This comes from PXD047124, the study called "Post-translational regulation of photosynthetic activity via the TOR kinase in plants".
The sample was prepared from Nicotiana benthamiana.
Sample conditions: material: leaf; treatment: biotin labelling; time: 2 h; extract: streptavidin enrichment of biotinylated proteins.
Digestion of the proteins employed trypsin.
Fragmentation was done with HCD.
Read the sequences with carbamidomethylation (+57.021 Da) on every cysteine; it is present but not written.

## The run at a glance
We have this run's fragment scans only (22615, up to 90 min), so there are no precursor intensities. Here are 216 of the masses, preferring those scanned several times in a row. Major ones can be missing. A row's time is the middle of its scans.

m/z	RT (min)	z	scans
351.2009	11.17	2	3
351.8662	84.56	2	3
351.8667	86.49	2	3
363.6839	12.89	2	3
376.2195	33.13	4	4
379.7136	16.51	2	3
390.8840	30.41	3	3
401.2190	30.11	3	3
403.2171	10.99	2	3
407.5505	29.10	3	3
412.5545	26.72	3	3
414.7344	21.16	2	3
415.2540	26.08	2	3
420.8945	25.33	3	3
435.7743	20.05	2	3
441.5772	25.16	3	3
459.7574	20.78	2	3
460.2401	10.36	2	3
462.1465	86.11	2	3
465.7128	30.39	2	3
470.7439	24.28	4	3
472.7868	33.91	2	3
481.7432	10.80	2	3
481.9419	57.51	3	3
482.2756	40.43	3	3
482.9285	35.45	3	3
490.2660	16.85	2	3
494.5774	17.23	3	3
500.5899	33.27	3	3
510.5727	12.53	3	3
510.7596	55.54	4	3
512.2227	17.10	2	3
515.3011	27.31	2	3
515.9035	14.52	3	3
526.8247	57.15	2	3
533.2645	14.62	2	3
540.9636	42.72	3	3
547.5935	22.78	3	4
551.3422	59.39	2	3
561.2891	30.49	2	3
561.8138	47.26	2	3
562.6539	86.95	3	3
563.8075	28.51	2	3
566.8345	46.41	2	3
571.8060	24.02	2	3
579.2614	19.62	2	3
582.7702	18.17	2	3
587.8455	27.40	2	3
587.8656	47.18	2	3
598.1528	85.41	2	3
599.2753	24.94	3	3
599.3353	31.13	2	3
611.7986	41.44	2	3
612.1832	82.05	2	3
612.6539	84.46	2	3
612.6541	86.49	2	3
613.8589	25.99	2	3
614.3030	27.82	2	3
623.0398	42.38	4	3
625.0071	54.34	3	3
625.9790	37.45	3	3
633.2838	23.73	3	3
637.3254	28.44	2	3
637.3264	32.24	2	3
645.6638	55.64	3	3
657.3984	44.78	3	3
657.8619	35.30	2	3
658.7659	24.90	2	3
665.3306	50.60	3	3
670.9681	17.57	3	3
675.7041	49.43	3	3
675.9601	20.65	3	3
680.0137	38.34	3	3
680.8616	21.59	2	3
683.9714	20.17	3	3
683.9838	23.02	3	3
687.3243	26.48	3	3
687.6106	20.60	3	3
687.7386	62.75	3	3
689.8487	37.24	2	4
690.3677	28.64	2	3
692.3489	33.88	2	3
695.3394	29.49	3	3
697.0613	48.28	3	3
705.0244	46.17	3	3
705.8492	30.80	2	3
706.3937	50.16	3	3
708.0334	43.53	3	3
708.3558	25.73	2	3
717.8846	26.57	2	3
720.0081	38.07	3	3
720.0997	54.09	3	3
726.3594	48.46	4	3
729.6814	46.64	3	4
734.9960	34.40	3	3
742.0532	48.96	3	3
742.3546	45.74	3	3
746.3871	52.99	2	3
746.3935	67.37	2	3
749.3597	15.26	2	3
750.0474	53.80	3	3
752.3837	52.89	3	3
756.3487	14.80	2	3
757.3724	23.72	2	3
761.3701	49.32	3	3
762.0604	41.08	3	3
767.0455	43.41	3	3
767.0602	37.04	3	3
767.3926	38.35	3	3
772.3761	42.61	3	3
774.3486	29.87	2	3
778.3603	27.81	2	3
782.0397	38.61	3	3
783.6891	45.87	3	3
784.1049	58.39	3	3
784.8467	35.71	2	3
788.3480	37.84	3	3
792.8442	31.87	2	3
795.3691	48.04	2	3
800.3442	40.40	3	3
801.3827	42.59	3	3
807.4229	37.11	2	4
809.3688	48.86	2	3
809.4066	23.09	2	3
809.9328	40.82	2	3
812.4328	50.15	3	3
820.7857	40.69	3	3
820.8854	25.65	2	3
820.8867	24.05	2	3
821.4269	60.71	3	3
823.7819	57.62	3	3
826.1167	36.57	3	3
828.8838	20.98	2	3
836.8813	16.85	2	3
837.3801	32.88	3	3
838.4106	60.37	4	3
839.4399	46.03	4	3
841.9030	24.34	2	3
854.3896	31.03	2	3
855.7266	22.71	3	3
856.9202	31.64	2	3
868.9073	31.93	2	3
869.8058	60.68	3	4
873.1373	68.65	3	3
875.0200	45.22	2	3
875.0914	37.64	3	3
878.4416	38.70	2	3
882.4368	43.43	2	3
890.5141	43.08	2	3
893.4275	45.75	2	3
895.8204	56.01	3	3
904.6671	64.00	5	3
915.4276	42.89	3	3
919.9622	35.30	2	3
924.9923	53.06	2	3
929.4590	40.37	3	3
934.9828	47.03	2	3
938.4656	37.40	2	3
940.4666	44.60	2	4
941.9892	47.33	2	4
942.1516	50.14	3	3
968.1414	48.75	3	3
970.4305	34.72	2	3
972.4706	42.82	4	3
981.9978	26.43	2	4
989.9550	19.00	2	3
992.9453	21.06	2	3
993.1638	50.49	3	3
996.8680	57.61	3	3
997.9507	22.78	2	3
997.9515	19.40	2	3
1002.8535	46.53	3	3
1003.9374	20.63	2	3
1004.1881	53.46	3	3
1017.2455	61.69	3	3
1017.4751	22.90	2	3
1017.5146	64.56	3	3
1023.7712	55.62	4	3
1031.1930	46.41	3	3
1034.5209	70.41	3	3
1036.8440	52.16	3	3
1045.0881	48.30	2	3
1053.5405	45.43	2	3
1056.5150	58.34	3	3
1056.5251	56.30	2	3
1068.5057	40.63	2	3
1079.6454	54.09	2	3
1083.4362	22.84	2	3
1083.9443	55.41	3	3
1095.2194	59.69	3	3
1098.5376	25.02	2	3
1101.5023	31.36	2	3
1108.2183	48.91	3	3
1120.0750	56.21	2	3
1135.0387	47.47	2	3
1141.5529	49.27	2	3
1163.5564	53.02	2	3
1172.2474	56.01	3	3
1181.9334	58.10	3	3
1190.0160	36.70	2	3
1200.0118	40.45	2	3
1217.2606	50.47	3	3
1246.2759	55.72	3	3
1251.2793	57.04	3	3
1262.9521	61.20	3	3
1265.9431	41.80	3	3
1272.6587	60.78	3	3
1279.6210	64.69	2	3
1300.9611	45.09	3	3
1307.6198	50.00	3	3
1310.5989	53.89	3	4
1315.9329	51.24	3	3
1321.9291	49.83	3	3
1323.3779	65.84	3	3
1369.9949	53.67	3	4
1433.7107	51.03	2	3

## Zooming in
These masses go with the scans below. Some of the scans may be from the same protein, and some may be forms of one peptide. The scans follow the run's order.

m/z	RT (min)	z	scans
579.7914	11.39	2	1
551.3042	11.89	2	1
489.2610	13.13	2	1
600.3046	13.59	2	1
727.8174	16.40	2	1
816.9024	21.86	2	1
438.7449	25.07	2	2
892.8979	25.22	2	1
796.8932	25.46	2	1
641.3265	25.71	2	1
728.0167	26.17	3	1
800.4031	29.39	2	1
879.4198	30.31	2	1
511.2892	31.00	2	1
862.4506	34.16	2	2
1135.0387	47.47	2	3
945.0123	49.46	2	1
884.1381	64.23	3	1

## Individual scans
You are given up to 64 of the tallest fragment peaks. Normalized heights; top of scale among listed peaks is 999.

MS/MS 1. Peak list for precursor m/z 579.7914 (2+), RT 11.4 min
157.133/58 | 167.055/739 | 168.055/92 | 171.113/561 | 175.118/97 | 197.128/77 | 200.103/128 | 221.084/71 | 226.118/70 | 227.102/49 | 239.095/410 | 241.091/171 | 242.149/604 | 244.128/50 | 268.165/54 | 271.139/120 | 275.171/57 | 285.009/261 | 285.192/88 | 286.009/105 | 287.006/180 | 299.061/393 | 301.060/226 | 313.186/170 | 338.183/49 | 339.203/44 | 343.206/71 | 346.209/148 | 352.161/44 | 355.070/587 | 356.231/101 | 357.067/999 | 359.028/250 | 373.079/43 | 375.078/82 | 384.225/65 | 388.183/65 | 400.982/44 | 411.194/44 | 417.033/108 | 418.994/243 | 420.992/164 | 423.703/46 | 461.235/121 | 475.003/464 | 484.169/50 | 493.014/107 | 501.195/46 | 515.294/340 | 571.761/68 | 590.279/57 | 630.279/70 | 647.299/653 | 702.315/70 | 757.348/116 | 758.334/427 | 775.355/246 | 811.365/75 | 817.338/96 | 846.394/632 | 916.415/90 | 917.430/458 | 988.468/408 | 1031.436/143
Peaks accounted for: b2 171.113; b3 242.149; internal AAQ 271.139; y2 275.171; a4 285.192; b4 313.186; y3 346.209; a5 356.231; b5 384.225; y7++ 388.183; y8++ 423.703; y4 461.235; y5 590.279; y6-NH3 630.279; y6 647.299; y7-H2O 757.348; y7-NH3 758.334; y7 775.355; y8 846.394; y9 917.430; y10 988.468
Sequence: GIAAAQGEDAQK
Probability: 99%
Not ruled out: none in contention

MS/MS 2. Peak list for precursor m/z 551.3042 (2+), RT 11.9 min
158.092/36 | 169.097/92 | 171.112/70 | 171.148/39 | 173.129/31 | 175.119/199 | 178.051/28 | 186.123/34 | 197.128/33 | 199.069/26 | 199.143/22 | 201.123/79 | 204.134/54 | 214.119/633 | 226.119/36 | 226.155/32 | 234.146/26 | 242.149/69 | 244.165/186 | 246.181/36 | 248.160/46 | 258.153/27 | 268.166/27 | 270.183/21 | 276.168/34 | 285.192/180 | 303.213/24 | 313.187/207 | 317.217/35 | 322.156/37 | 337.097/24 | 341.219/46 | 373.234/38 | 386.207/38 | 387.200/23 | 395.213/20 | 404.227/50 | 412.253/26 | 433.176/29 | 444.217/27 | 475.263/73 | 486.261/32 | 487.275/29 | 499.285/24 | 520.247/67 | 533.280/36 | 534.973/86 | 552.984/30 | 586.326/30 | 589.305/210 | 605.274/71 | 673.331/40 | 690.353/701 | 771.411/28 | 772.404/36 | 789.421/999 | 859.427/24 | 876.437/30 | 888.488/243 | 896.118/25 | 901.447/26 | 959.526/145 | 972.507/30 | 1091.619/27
Peaks accounted for: y1-NH3 158.092; internal AV 171.112; internal VV-CO 171.148; internal VT-CO 173.129; y1 175.119; a3 186.123; internal VV 199.143; internal VT 201.123; b3 214.119; internal AAV 242.149; y2-H2O 258.153; internal AVV 270.183; y2 276.168; a4 285.192; b4 313.187; internal AAVV 341.219; y3-NH3 387.200; y7++ 395.213; y3 404.227; b5 412.253; y4 475.263; y5 589.305; y6-NH3 673.331; y6 690.353; y7-H2O 771.411; y7 789.421; y8 888.488; y9 959.526
Sequence: AAAVVTNAQTR
Probability: 99%
Not ruled out: none in contention

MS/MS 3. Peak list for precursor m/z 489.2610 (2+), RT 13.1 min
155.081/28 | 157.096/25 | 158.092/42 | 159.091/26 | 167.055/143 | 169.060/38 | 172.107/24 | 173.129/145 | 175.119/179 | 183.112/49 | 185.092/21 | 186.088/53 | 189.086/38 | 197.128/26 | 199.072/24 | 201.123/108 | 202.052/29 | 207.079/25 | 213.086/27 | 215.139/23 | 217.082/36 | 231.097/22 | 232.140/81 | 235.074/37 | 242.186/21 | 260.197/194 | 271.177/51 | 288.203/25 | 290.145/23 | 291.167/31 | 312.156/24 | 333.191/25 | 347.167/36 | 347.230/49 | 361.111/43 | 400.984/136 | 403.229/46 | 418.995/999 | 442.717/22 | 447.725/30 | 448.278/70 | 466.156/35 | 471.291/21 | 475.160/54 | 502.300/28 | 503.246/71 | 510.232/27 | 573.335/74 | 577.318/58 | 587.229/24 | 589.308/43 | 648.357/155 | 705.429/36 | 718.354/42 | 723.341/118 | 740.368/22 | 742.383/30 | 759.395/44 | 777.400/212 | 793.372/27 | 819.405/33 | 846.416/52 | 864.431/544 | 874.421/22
Peaks accounted for: a2 173.129; b2-H2O 183.112; b2 201.123; y2-H2O 242.186; y2 260.197; b3-H2O 312.156; y3 347.230; y4 448.278; y5 577.318; y6 648.357; y7-H2O 759.395; y7 777.400; y8-H2O 846.416; y8 864.431
Sequence: ISEAETSIK
Probability: 99%
Not ruled out: none in contention

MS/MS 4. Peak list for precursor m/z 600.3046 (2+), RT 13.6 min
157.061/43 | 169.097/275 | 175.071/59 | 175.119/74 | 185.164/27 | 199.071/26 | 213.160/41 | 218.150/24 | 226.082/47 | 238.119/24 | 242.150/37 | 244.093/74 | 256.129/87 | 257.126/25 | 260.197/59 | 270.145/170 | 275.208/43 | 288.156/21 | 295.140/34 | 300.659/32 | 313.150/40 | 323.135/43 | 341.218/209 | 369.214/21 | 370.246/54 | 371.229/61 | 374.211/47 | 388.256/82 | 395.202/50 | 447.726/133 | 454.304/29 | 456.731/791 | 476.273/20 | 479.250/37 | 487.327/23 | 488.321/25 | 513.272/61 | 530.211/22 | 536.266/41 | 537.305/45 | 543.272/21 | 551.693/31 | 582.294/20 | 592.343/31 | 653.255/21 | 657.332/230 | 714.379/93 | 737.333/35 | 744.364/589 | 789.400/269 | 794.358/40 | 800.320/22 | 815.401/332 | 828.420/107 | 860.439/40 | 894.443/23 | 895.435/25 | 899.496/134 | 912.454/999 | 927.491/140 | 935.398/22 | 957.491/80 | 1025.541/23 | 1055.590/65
Peaks accounted for: b2-H2O 157.061; internal PA 169.097; b2 175.071; y1 175.119; internal PAS-H2O 238.119; internal PAS 256.129; b3-H2O 270.145; b3 288.156; internal PASG 313.150; internal SLPA 369.214; y3 374.211; y9-H2O++ 447.726; y9++ 456.731; y10++ 513.272; b6 543.272; b7-H2O 582.294; y6 657.332; y7 744.364; y8 815.401; y9-H2O 894.443; y9-NH3 895.435; y9 912.454; y10 1025.541
Sequence: SSLPASGPEAQR
Probability: 99%
Not ruled out: none in contention

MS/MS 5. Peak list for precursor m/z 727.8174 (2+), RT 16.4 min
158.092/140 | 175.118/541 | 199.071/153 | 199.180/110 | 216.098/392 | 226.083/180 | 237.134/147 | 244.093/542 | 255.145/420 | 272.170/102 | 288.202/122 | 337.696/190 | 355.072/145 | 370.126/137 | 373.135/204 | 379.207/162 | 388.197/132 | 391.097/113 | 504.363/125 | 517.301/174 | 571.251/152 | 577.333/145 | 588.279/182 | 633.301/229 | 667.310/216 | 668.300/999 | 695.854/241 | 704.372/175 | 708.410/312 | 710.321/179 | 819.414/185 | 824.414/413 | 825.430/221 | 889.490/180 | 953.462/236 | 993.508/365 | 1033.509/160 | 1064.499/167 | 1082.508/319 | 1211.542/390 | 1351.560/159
Peaks accounted for: a2 216.098; b2-H2O 226.083; b2 244.093; b3 373.135; y4 517.301; y7 824.414; y8 953.462; y9-H2O 1064.499; y9 1082.508; y10 1211.542
Sequence: NEEEEGSYLQEK
Probability: 90%
Not ruled out: none in contention

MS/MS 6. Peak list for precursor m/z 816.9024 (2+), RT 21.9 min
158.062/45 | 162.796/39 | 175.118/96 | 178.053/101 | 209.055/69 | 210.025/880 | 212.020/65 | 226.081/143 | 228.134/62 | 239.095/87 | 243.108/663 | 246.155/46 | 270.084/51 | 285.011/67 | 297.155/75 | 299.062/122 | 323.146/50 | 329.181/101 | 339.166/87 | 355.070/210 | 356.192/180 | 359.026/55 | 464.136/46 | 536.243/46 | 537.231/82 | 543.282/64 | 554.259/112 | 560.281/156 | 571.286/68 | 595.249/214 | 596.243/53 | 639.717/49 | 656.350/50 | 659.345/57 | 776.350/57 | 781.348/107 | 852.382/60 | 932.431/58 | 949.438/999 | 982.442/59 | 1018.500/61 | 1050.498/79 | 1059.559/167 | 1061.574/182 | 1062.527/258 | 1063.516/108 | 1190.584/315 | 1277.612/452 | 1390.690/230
Peaks accounted for: b2-NH3 226.081; b2 243.108; internal QLS 329.181; b3-NH3 339.166; b3 356.192; b6-NH3 554.259; b6 571.286; y5 595.249; y7 781.348; y8 852.382; y9 949.438; y10 1062.527; y12 1190.584; y13 1277.612; y14 1390.690
Sequence: NQLSGALPASVSCSNK
Probability: 99%
Not ruled out: none in contention

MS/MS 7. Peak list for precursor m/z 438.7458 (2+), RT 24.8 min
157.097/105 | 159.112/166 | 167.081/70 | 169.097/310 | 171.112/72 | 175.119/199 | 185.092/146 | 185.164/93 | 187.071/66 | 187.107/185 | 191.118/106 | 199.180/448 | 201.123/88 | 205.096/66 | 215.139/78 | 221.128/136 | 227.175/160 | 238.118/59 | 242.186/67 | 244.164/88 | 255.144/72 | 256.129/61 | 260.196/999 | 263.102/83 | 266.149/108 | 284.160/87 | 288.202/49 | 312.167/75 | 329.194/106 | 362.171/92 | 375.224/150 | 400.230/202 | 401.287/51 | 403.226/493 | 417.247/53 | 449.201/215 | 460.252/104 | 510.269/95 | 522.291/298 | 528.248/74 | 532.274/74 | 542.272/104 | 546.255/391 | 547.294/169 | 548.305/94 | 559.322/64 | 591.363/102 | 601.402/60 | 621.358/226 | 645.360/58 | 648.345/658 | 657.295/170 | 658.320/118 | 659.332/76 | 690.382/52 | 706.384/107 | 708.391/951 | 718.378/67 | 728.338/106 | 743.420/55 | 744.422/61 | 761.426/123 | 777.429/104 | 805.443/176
Peaks accounted for: b2 169.097; b3-H2O 238.118; y2-H2O 242.186; b3 256.129; y2 260.196; internal PSV-H2O 266.149; internal PSV 284.160; internal VFD 362.171; y3 375.224; y7++ 403.226; internal SVFD 449.201; y4 522.291; internal PSVFD 546.255; y5 621.358; y6-H2O 690.382; y6 708.391; y7 805.443
Sequence: APSVFDIK
Probability: 99%
Not ruled out: none in contention

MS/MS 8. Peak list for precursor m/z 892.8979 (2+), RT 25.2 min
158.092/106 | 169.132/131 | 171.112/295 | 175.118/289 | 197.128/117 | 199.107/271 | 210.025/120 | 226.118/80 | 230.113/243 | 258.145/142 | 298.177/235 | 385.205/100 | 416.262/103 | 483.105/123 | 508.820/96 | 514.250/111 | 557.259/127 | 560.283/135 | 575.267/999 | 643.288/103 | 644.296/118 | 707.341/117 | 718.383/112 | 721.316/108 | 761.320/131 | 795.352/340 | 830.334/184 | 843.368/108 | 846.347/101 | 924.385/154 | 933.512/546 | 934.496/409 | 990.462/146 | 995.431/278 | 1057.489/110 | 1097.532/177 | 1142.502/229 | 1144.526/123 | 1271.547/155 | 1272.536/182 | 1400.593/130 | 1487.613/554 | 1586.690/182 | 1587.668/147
Peaks accounted for: internal PV-CO 169.132; a2 171.112; internal PV 197.128; b2 199.107; y2-H2O 258.145; b3 298.177; b4 385.205; b5 514.250; y5-H2O 557.259; y5 575.267; b6 643.288; y6-NH3 721.316; y7 795.352; y8 924.385; y9 995.431; y10 1142.502; y11 1271.547; y12 1400.593; y13 1487.613; y14 1586.690
Sequence: TPVSEEFAEGYPSDEK
Probability: 99%
Not ruled out: none in contention

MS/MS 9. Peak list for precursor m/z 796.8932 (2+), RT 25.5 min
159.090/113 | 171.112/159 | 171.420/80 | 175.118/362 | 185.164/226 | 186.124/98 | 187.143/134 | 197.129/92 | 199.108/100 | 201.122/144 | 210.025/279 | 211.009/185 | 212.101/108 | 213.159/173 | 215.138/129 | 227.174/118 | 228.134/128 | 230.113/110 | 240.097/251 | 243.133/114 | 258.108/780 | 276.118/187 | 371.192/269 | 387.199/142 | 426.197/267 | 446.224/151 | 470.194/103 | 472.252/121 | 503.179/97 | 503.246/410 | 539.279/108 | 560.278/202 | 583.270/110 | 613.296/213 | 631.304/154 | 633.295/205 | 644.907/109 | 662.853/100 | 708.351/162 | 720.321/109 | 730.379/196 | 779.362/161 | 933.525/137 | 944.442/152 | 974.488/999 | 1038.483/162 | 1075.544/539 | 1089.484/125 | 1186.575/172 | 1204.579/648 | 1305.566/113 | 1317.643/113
Peaks accounted for: internal TP-CO 171.112; internal TI-CO 187.143; internal TI-H2O 197.129; internal TP 199.108; internal TI 215.138; internal VQ 228.134; internal IE 243.133; b3-H2O 258.108; b3 276.118; b4-H2O 371.192; y4 446.224; internal PFVQ 472.252; y5 503.246; y6-H2O 613.296; y6 631.304; y7 730.379; y9 974.488; y10 1075.544; y11-H2O 1186.575; y11 1204.579; y12 1317.643
Sequence: SSTIETPFVQGPSDK
Probability: 50%
Not ruled out: SSTLETPFVQGPSDK (confidence 50%)
The sequence fits with Ile and with Leu.

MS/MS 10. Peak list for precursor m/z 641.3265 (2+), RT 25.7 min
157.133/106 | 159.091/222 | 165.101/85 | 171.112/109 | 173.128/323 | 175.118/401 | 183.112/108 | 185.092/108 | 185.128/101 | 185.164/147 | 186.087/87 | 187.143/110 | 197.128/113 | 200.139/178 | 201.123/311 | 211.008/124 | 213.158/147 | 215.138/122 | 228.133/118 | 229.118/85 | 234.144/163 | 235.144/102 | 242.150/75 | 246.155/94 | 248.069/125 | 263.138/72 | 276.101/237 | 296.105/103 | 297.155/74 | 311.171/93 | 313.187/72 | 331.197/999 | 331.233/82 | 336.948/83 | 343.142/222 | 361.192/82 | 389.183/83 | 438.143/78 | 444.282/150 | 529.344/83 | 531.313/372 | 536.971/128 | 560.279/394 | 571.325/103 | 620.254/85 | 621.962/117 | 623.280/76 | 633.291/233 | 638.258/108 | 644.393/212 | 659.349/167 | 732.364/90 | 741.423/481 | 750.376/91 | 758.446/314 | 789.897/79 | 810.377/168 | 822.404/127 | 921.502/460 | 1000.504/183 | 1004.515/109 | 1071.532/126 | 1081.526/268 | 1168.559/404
Peaks accounted for: a2 173.128; b2-H2O 183.112; internal PS 185.092; internal NI-CO 200.139; b2 201.123; internal NI 228.133; y2 234.144; internal SC 248.069; y3-H2O 313.187; y3 331.197; b3-H2O 343.142; internal CYN 438.143; y4 444.282; y5 531.313; b5-H2O 620.254; b5 638.258; y6 644.393; y7-NH3 741.423; y7 758.446; y8 921.502; y9 1081.526; y10 1168.559
Sequence: ISCYNISLPSK
Probability: 99%
Not ruled out: none in contention

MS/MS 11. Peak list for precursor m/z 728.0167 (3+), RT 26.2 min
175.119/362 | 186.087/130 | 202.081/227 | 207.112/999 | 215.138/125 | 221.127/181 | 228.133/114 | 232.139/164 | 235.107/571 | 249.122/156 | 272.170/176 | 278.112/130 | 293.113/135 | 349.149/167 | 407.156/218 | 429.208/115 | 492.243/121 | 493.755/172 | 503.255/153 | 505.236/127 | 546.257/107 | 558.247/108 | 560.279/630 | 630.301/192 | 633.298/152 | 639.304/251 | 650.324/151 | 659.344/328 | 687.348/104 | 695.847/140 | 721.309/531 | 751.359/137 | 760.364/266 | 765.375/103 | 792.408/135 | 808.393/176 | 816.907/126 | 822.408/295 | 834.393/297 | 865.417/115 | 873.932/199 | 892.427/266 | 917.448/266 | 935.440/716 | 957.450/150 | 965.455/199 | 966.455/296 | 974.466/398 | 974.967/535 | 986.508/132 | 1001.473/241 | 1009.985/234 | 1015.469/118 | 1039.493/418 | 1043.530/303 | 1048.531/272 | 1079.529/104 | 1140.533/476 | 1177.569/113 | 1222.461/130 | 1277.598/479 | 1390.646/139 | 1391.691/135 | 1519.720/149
Peaks accounted for: y1 175.119; internal AN 186.087; internal NS 202.081; a2 207.112; internal TF-CO 221.127; internal NI 228.133; b2 235.107; internal TF 249.122; y2 272.170; b3 349.149; internal NSNI 429.208; y10-H2O++ 630.301; y5-NH3 633.298; y10++ 639.304; y5 650.324; y11++ 695.847; y12-H2O++ 751.359; y12++ 760.364; y13-NH3++ 808.393; y13++ 816.907; y14++ 873.932; y7 892.427; y15++ 917.448; y16-H2O++ 965.455; y16++ 974.466; y16++ M+1 974.967; y17-NH3++ 1001.473; y17++ 1009.985; y8 1039.493; y9 1140.533; y10 1277.598; y12 1519.720
Sequence: YANSNIEIHTFNQSQYPR
Probability: 99%
Not ruled out: none in contention
Apparently also in the isolation window: GGYEITITDASDGR/2 at m/z 727.84, with y2 232.139; b3 278.112; b4 407.156; y5 505.236; y7 721.309; y8 834.393; y9 935.440; y10 1048.531; y11 1177.569

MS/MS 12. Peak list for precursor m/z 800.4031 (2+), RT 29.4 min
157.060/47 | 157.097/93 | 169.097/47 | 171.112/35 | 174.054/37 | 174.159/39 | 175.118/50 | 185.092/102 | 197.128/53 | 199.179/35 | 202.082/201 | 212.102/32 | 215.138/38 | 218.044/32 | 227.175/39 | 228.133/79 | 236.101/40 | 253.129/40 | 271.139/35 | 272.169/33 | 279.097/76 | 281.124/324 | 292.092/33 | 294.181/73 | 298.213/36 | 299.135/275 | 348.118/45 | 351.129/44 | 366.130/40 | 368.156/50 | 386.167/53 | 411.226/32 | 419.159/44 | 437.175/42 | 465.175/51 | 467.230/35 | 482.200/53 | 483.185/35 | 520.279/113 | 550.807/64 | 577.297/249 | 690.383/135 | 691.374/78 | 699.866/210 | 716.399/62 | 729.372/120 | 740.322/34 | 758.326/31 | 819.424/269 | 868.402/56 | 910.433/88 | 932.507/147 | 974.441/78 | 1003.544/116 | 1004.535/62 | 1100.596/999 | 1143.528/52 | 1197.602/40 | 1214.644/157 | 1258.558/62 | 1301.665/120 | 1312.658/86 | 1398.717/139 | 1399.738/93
Peaks accounted for: internal PS-CO 157.097; internal PA 169.097; internal LG 171.112; internal PS 185.092; b2 202.082; internal NP 212.102; a3 271.139; b3-H2O 281.124; y2 294.181; b3 299.135; b4-H2O 368.156; b4 386.167; internal PAIE 411.226; b5-H2O 482.200; b5-NH3 483.185; y4 520.279; y10++ 550.807; y5 577.297; y6 690.383; y13++ 699.866; y7 819.424; b9 910.433; y8 932.507; y9 1003.544; y10 1100.596; y11-NH3 1197.602; y11 1214.644; y12 1301.665; y13 1398.717
Sequence: SNPSNPAIELGPEFK
Probability: 99%
Not ruled out: none in contention

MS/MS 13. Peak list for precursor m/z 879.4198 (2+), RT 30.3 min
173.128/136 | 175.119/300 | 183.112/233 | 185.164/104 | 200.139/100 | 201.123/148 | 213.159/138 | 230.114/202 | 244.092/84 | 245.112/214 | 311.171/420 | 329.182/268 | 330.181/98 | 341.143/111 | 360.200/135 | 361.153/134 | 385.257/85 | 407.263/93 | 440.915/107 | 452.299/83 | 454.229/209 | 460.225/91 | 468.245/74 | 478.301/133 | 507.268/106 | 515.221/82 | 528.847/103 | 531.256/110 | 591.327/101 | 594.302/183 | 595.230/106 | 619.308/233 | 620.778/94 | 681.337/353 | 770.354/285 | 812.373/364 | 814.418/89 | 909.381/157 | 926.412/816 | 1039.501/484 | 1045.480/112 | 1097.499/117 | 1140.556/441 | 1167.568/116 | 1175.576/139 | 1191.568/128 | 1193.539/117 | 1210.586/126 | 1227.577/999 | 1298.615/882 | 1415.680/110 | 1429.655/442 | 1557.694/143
Peaks accounted for: a2 173.128; y1 175.119; b2-H2O 183.112; b2 201.123; internal TQ 230.114; b3-H2O 311.171; b3 329.182; y3 360.200; internal TQM 361.153; b4 460.225; y4 507.268; b5 531.256; y5 594.302; y6 681.337; y14-H2O++ 770.354; y7 812.373; b8-H2O 814.418; y8-NH3 909.381; y8 926.412; y9 1039.501; y10 1140.556; y11 1227.577; y12 1298.615; y13 1429.655; y14 1557.694
Sequence: VTQMASTLNMSSFANR
Probability: 99%
Not ruled out: none in contention

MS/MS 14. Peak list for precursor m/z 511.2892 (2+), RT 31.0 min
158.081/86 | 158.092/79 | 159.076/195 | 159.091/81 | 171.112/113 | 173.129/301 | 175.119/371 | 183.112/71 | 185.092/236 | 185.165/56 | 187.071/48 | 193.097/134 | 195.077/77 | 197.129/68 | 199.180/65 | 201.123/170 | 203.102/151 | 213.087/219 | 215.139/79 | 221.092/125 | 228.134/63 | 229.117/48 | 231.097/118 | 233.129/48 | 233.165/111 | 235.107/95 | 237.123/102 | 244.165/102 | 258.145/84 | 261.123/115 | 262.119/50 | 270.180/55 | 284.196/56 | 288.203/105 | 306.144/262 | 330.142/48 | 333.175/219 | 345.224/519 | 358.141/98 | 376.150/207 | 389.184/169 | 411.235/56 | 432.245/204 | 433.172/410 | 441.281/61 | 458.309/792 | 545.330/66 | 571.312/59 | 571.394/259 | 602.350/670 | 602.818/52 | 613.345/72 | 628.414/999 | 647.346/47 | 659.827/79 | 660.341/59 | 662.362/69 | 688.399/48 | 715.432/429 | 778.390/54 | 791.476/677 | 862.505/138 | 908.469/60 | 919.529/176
Peaks accounted for: y1-NH3 158.092; internal GL 171.112; y1 175.119; internal YG-CO 193.097; a2 203.102; b2-H2O 213.087; internal YG 221.092; b2 231.097; internal GLL 284.196; y2 288.203; y3 345.224; b3-H2O 376.150; b4-H2O 433.172; y4-NH3 441.281; y4 458.309; y5 571.394; y6 628.414; y7 791.476
Sequence: ETYGLLGLR
Probability: 99%
Not ruled out: none in contention

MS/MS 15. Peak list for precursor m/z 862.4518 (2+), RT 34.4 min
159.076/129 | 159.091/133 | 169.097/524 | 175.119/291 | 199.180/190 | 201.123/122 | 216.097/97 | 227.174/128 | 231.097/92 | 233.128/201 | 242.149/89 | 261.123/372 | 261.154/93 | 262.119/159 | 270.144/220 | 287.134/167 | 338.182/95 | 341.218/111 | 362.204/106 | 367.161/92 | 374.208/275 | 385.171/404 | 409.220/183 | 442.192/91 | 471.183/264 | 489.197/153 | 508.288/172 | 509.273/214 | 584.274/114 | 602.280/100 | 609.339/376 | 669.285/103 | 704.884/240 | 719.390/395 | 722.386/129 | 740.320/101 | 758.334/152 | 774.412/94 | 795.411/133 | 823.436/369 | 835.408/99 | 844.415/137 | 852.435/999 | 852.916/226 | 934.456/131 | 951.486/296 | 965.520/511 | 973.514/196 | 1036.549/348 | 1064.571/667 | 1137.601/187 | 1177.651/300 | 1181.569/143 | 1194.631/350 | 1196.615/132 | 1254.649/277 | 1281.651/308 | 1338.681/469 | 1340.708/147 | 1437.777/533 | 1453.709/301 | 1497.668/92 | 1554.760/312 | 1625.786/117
Peaks accounted for: b2 159.076; internal TGG 216.097; y3 261.154; b3 287.134; y4 362.204; b4-NH3 367.161; internal PYI 374.208; y5 509.273; y13++ 719.390; y7 722.386; y14-H2O++ 774.412; y8 823.436; y9-NH3 934.456; y9 951.486; y10 1064.571; y11 1177.651; y12 1340.708; y13 1437.777
Sequence: TGQPYILQTNVFTGGK
Probability: 99%
Not ruled out: none in contention

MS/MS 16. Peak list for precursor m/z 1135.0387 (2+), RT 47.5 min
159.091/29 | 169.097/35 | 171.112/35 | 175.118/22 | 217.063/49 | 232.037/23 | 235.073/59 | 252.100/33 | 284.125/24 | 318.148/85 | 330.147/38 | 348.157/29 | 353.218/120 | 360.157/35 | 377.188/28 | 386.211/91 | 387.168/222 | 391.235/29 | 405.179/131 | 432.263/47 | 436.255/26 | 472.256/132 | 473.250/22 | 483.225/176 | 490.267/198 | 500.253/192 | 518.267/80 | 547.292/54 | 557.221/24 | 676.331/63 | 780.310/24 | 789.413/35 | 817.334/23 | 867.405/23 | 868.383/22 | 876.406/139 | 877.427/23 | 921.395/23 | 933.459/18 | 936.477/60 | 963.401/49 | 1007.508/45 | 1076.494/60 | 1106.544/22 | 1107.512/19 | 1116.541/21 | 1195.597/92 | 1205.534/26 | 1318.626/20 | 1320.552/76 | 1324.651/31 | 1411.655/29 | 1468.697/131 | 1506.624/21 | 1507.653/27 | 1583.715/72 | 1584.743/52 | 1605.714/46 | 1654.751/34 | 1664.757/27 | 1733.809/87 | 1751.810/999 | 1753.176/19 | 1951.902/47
Peaks accounted for: Imm-W 159.091; internal PA 169.097; b2 171.112; internal M(ox)S-H2O 217.063; internal M(ox)S 235.073; internal PAD 284.125; b3 318.148; internal LM(ox)S-H2O 330.147; internal LM(ox)S 348.157; b4-H2O 387.168; b4 405.179; y3 432.263; a5 490.267; b5-H2O 500.253; b5 518.267; y4 547.292; internal PADGSE 557.221; y5 676.331; y6 789.413; y16-H2O++ 867.405; y16++ 876.406; y7 936.477; y8 1007.508; y20++ 1106.544; y10 1195.597; y11 1324.651; y12 1411.655; y13 1468.697; y14 1583.715; y15 1654.751; y16-H2O 1733.809; y16 1751.810; y18 1951.902
Sequence: GLM(ox)SLPADGSESTAFIEDWVK
Probability: 99%
Not ruled out: none in contention

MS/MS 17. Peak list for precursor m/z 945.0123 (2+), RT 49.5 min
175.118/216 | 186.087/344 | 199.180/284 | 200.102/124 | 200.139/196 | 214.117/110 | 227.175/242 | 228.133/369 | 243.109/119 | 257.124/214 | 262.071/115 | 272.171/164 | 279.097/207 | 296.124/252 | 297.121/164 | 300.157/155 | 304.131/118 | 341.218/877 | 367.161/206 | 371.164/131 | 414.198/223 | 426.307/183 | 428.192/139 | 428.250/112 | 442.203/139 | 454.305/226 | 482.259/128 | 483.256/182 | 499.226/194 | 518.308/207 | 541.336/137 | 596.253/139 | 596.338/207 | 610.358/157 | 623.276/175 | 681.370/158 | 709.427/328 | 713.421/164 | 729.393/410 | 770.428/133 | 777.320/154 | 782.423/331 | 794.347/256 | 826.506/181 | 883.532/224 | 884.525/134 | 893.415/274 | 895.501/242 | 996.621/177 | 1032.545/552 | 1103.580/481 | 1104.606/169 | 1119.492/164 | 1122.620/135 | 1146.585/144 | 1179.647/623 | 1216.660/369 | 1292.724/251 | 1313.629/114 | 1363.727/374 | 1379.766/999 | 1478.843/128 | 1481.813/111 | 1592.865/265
Peaks accounted for: a2 199.180; b2 227.175; internal GNA 243.109; internal AGQ 257.124; y2-NH3 279.097; y2 296.124; b3 341.218; y3 367.161; a4 426.307; internal INIS 428.250; b4 454.305; b5 541.336; b6-H2O 610.358; y6 623.276; b7-H2O 709.427; y8-NH3 777.320; y8 794.347; b8 826.506; b9 883.532; y9 893.415; b10 996.621
Sequence: IINISSVVGLVGNAGQANY
Probability: 99%
Not ruled out: none in contention

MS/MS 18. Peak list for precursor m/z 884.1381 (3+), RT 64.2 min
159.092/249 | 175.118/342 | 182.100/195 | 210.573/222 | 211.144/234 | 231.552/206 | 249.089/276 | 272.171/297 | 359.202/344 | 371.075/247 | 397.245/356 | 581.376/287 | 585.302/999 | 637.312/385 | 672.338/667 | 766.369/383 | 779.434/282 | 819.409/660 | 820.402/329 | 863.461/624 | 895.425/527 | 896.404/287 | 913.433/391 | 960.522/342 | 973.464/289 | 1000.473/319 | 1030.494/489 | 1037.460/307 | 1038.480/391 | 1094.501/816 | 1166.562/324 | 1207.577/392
Peaks accounted for: y1 175.118; internal IP 211.144; b2 249.089; y2 272.171; y3 359.202; internal IPSV 397.245; y5 585.302; b6 637.312; y6 672.338; y7 819.409; b8 863.461; b9 960.522; y10-CH4SO 1030.494; y9 1037.460; y10 1094.501; y11 1207.577
Sequence: TM(ox)FGIALIPSVLLALGM(ox)AFSPESPR
Probability: 99%
Not ruled out: none in contention

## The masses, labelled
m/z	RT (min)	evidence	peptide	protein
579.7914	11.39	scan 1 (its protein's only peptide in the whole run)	GIAAAQGEDAQK	glutathione transferase (A0A1S3XWK1) (rests on one peptide)
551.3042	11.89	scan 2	AAAVVTNAQTR	Small ribosomal subunit protein bS1c (A0A1U7YJQ4)
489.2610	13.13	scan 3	ISEAETSIK	Plastidic glucose transporter 4 (A0A1U7Y1X0)
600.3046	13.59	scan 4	SSLPASGPEAQR	Syntaxin-51-like (A0A1U7XJR0)
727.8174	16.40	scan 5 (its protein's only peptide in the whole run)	NEEEEGSYLQEK	Uncharacterized protein LOC104246161 (A0A1U7YLV2) (rests on one peptide)
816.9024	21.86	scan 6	NQLSGALPASVSCSNK	non-specific serine/threonine protein kinase (A0A1U7YIH3)
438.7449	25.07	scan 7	APSVFDIK	cyc07
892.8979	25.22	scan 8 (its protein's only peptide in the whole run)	TPVSEEFAEGYPSDEK	ATP-dependent 6-phosphofructokinase (A0A1U7X6A4) (rests on one peptide)
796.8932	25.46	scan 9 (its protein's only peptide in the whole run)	SSTIETPFVQGPSDK (I or L uncertain)	Isoamylase 2, chloroplastic (A0A1U7VGJ2) (rests on one peptide)
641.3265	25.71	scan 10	ISCYNISLPSK	non-specific serine/threonine protein kinase (A0A1U7YIH3)
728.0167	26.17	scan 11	YANSNIEIHTFNQSQYPR	UTP--glucose-1-phosphate uridylyltransferase (A0A1U7VPA2)
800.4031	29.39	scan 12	SNPSNPAIELGPEFK	a variant or close relative of UTP--glucose-1-phosphate uridylyltransferase (A0A1U7VPA2)
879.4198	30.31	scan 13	VTQMASTLNMSSFANR	Syntaxin-51-like (A0A1U7XJR0)
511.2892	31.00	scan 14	ETYGLLGLR	Obg-like ATPase 1 (A0A1U7YRC2)
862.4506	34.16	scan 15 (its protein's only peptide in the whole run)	TGQPYILQTNVFTGGK	XTH (rests on one peptide)
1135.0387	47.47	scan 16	GLM(ox)SLPADGSESTAFIEDWVK	Carbonic anhydrase, chloroplastic (P27141)
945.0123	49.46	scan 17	IINISSVVGLVGNAGQANY	3-oxoacyl-[acyl-carrier-protein] reductase (A0A1U7XIY3)
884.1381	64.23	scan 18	TM(ox)FGIALIPSVLLALGM(ox)AFSPESPR	Plastidic glucose transporter 4 (A0A1U7Y1X0)

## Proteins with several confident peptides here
- Scans 3 and 18: 2 peptides of Plastidic glucose transporter 4 (LOC104240149, A0A1U7Y1X0, Nicotiana sylvestris). These scans cover residues 266-290 and 298-306 of its 547 residues.
- Scans 4 and 13: 2 peptides of Syntaxin-51-like (LOC104234766, A0A1U7XJR0, Nicotiana sylvestris). These scans cover residues 30-41 and 92-107 of its 233 residues.
- Scans 6 and 10: 2 peptides of non-specific serine/threonine protein kinase (LOC104244823, A0A1U7YIH3, Nicotiana sylvestris). These scans cover residues 268-283 and 591-601 of its 743 residues.
- Scans 11 and 12: 2 peptides of UTP--glucose-1-phosphate uridylyltransferase (LOC104220544, A0A1U7VPA2, Nicotiana sylvestris) or of its close relatives.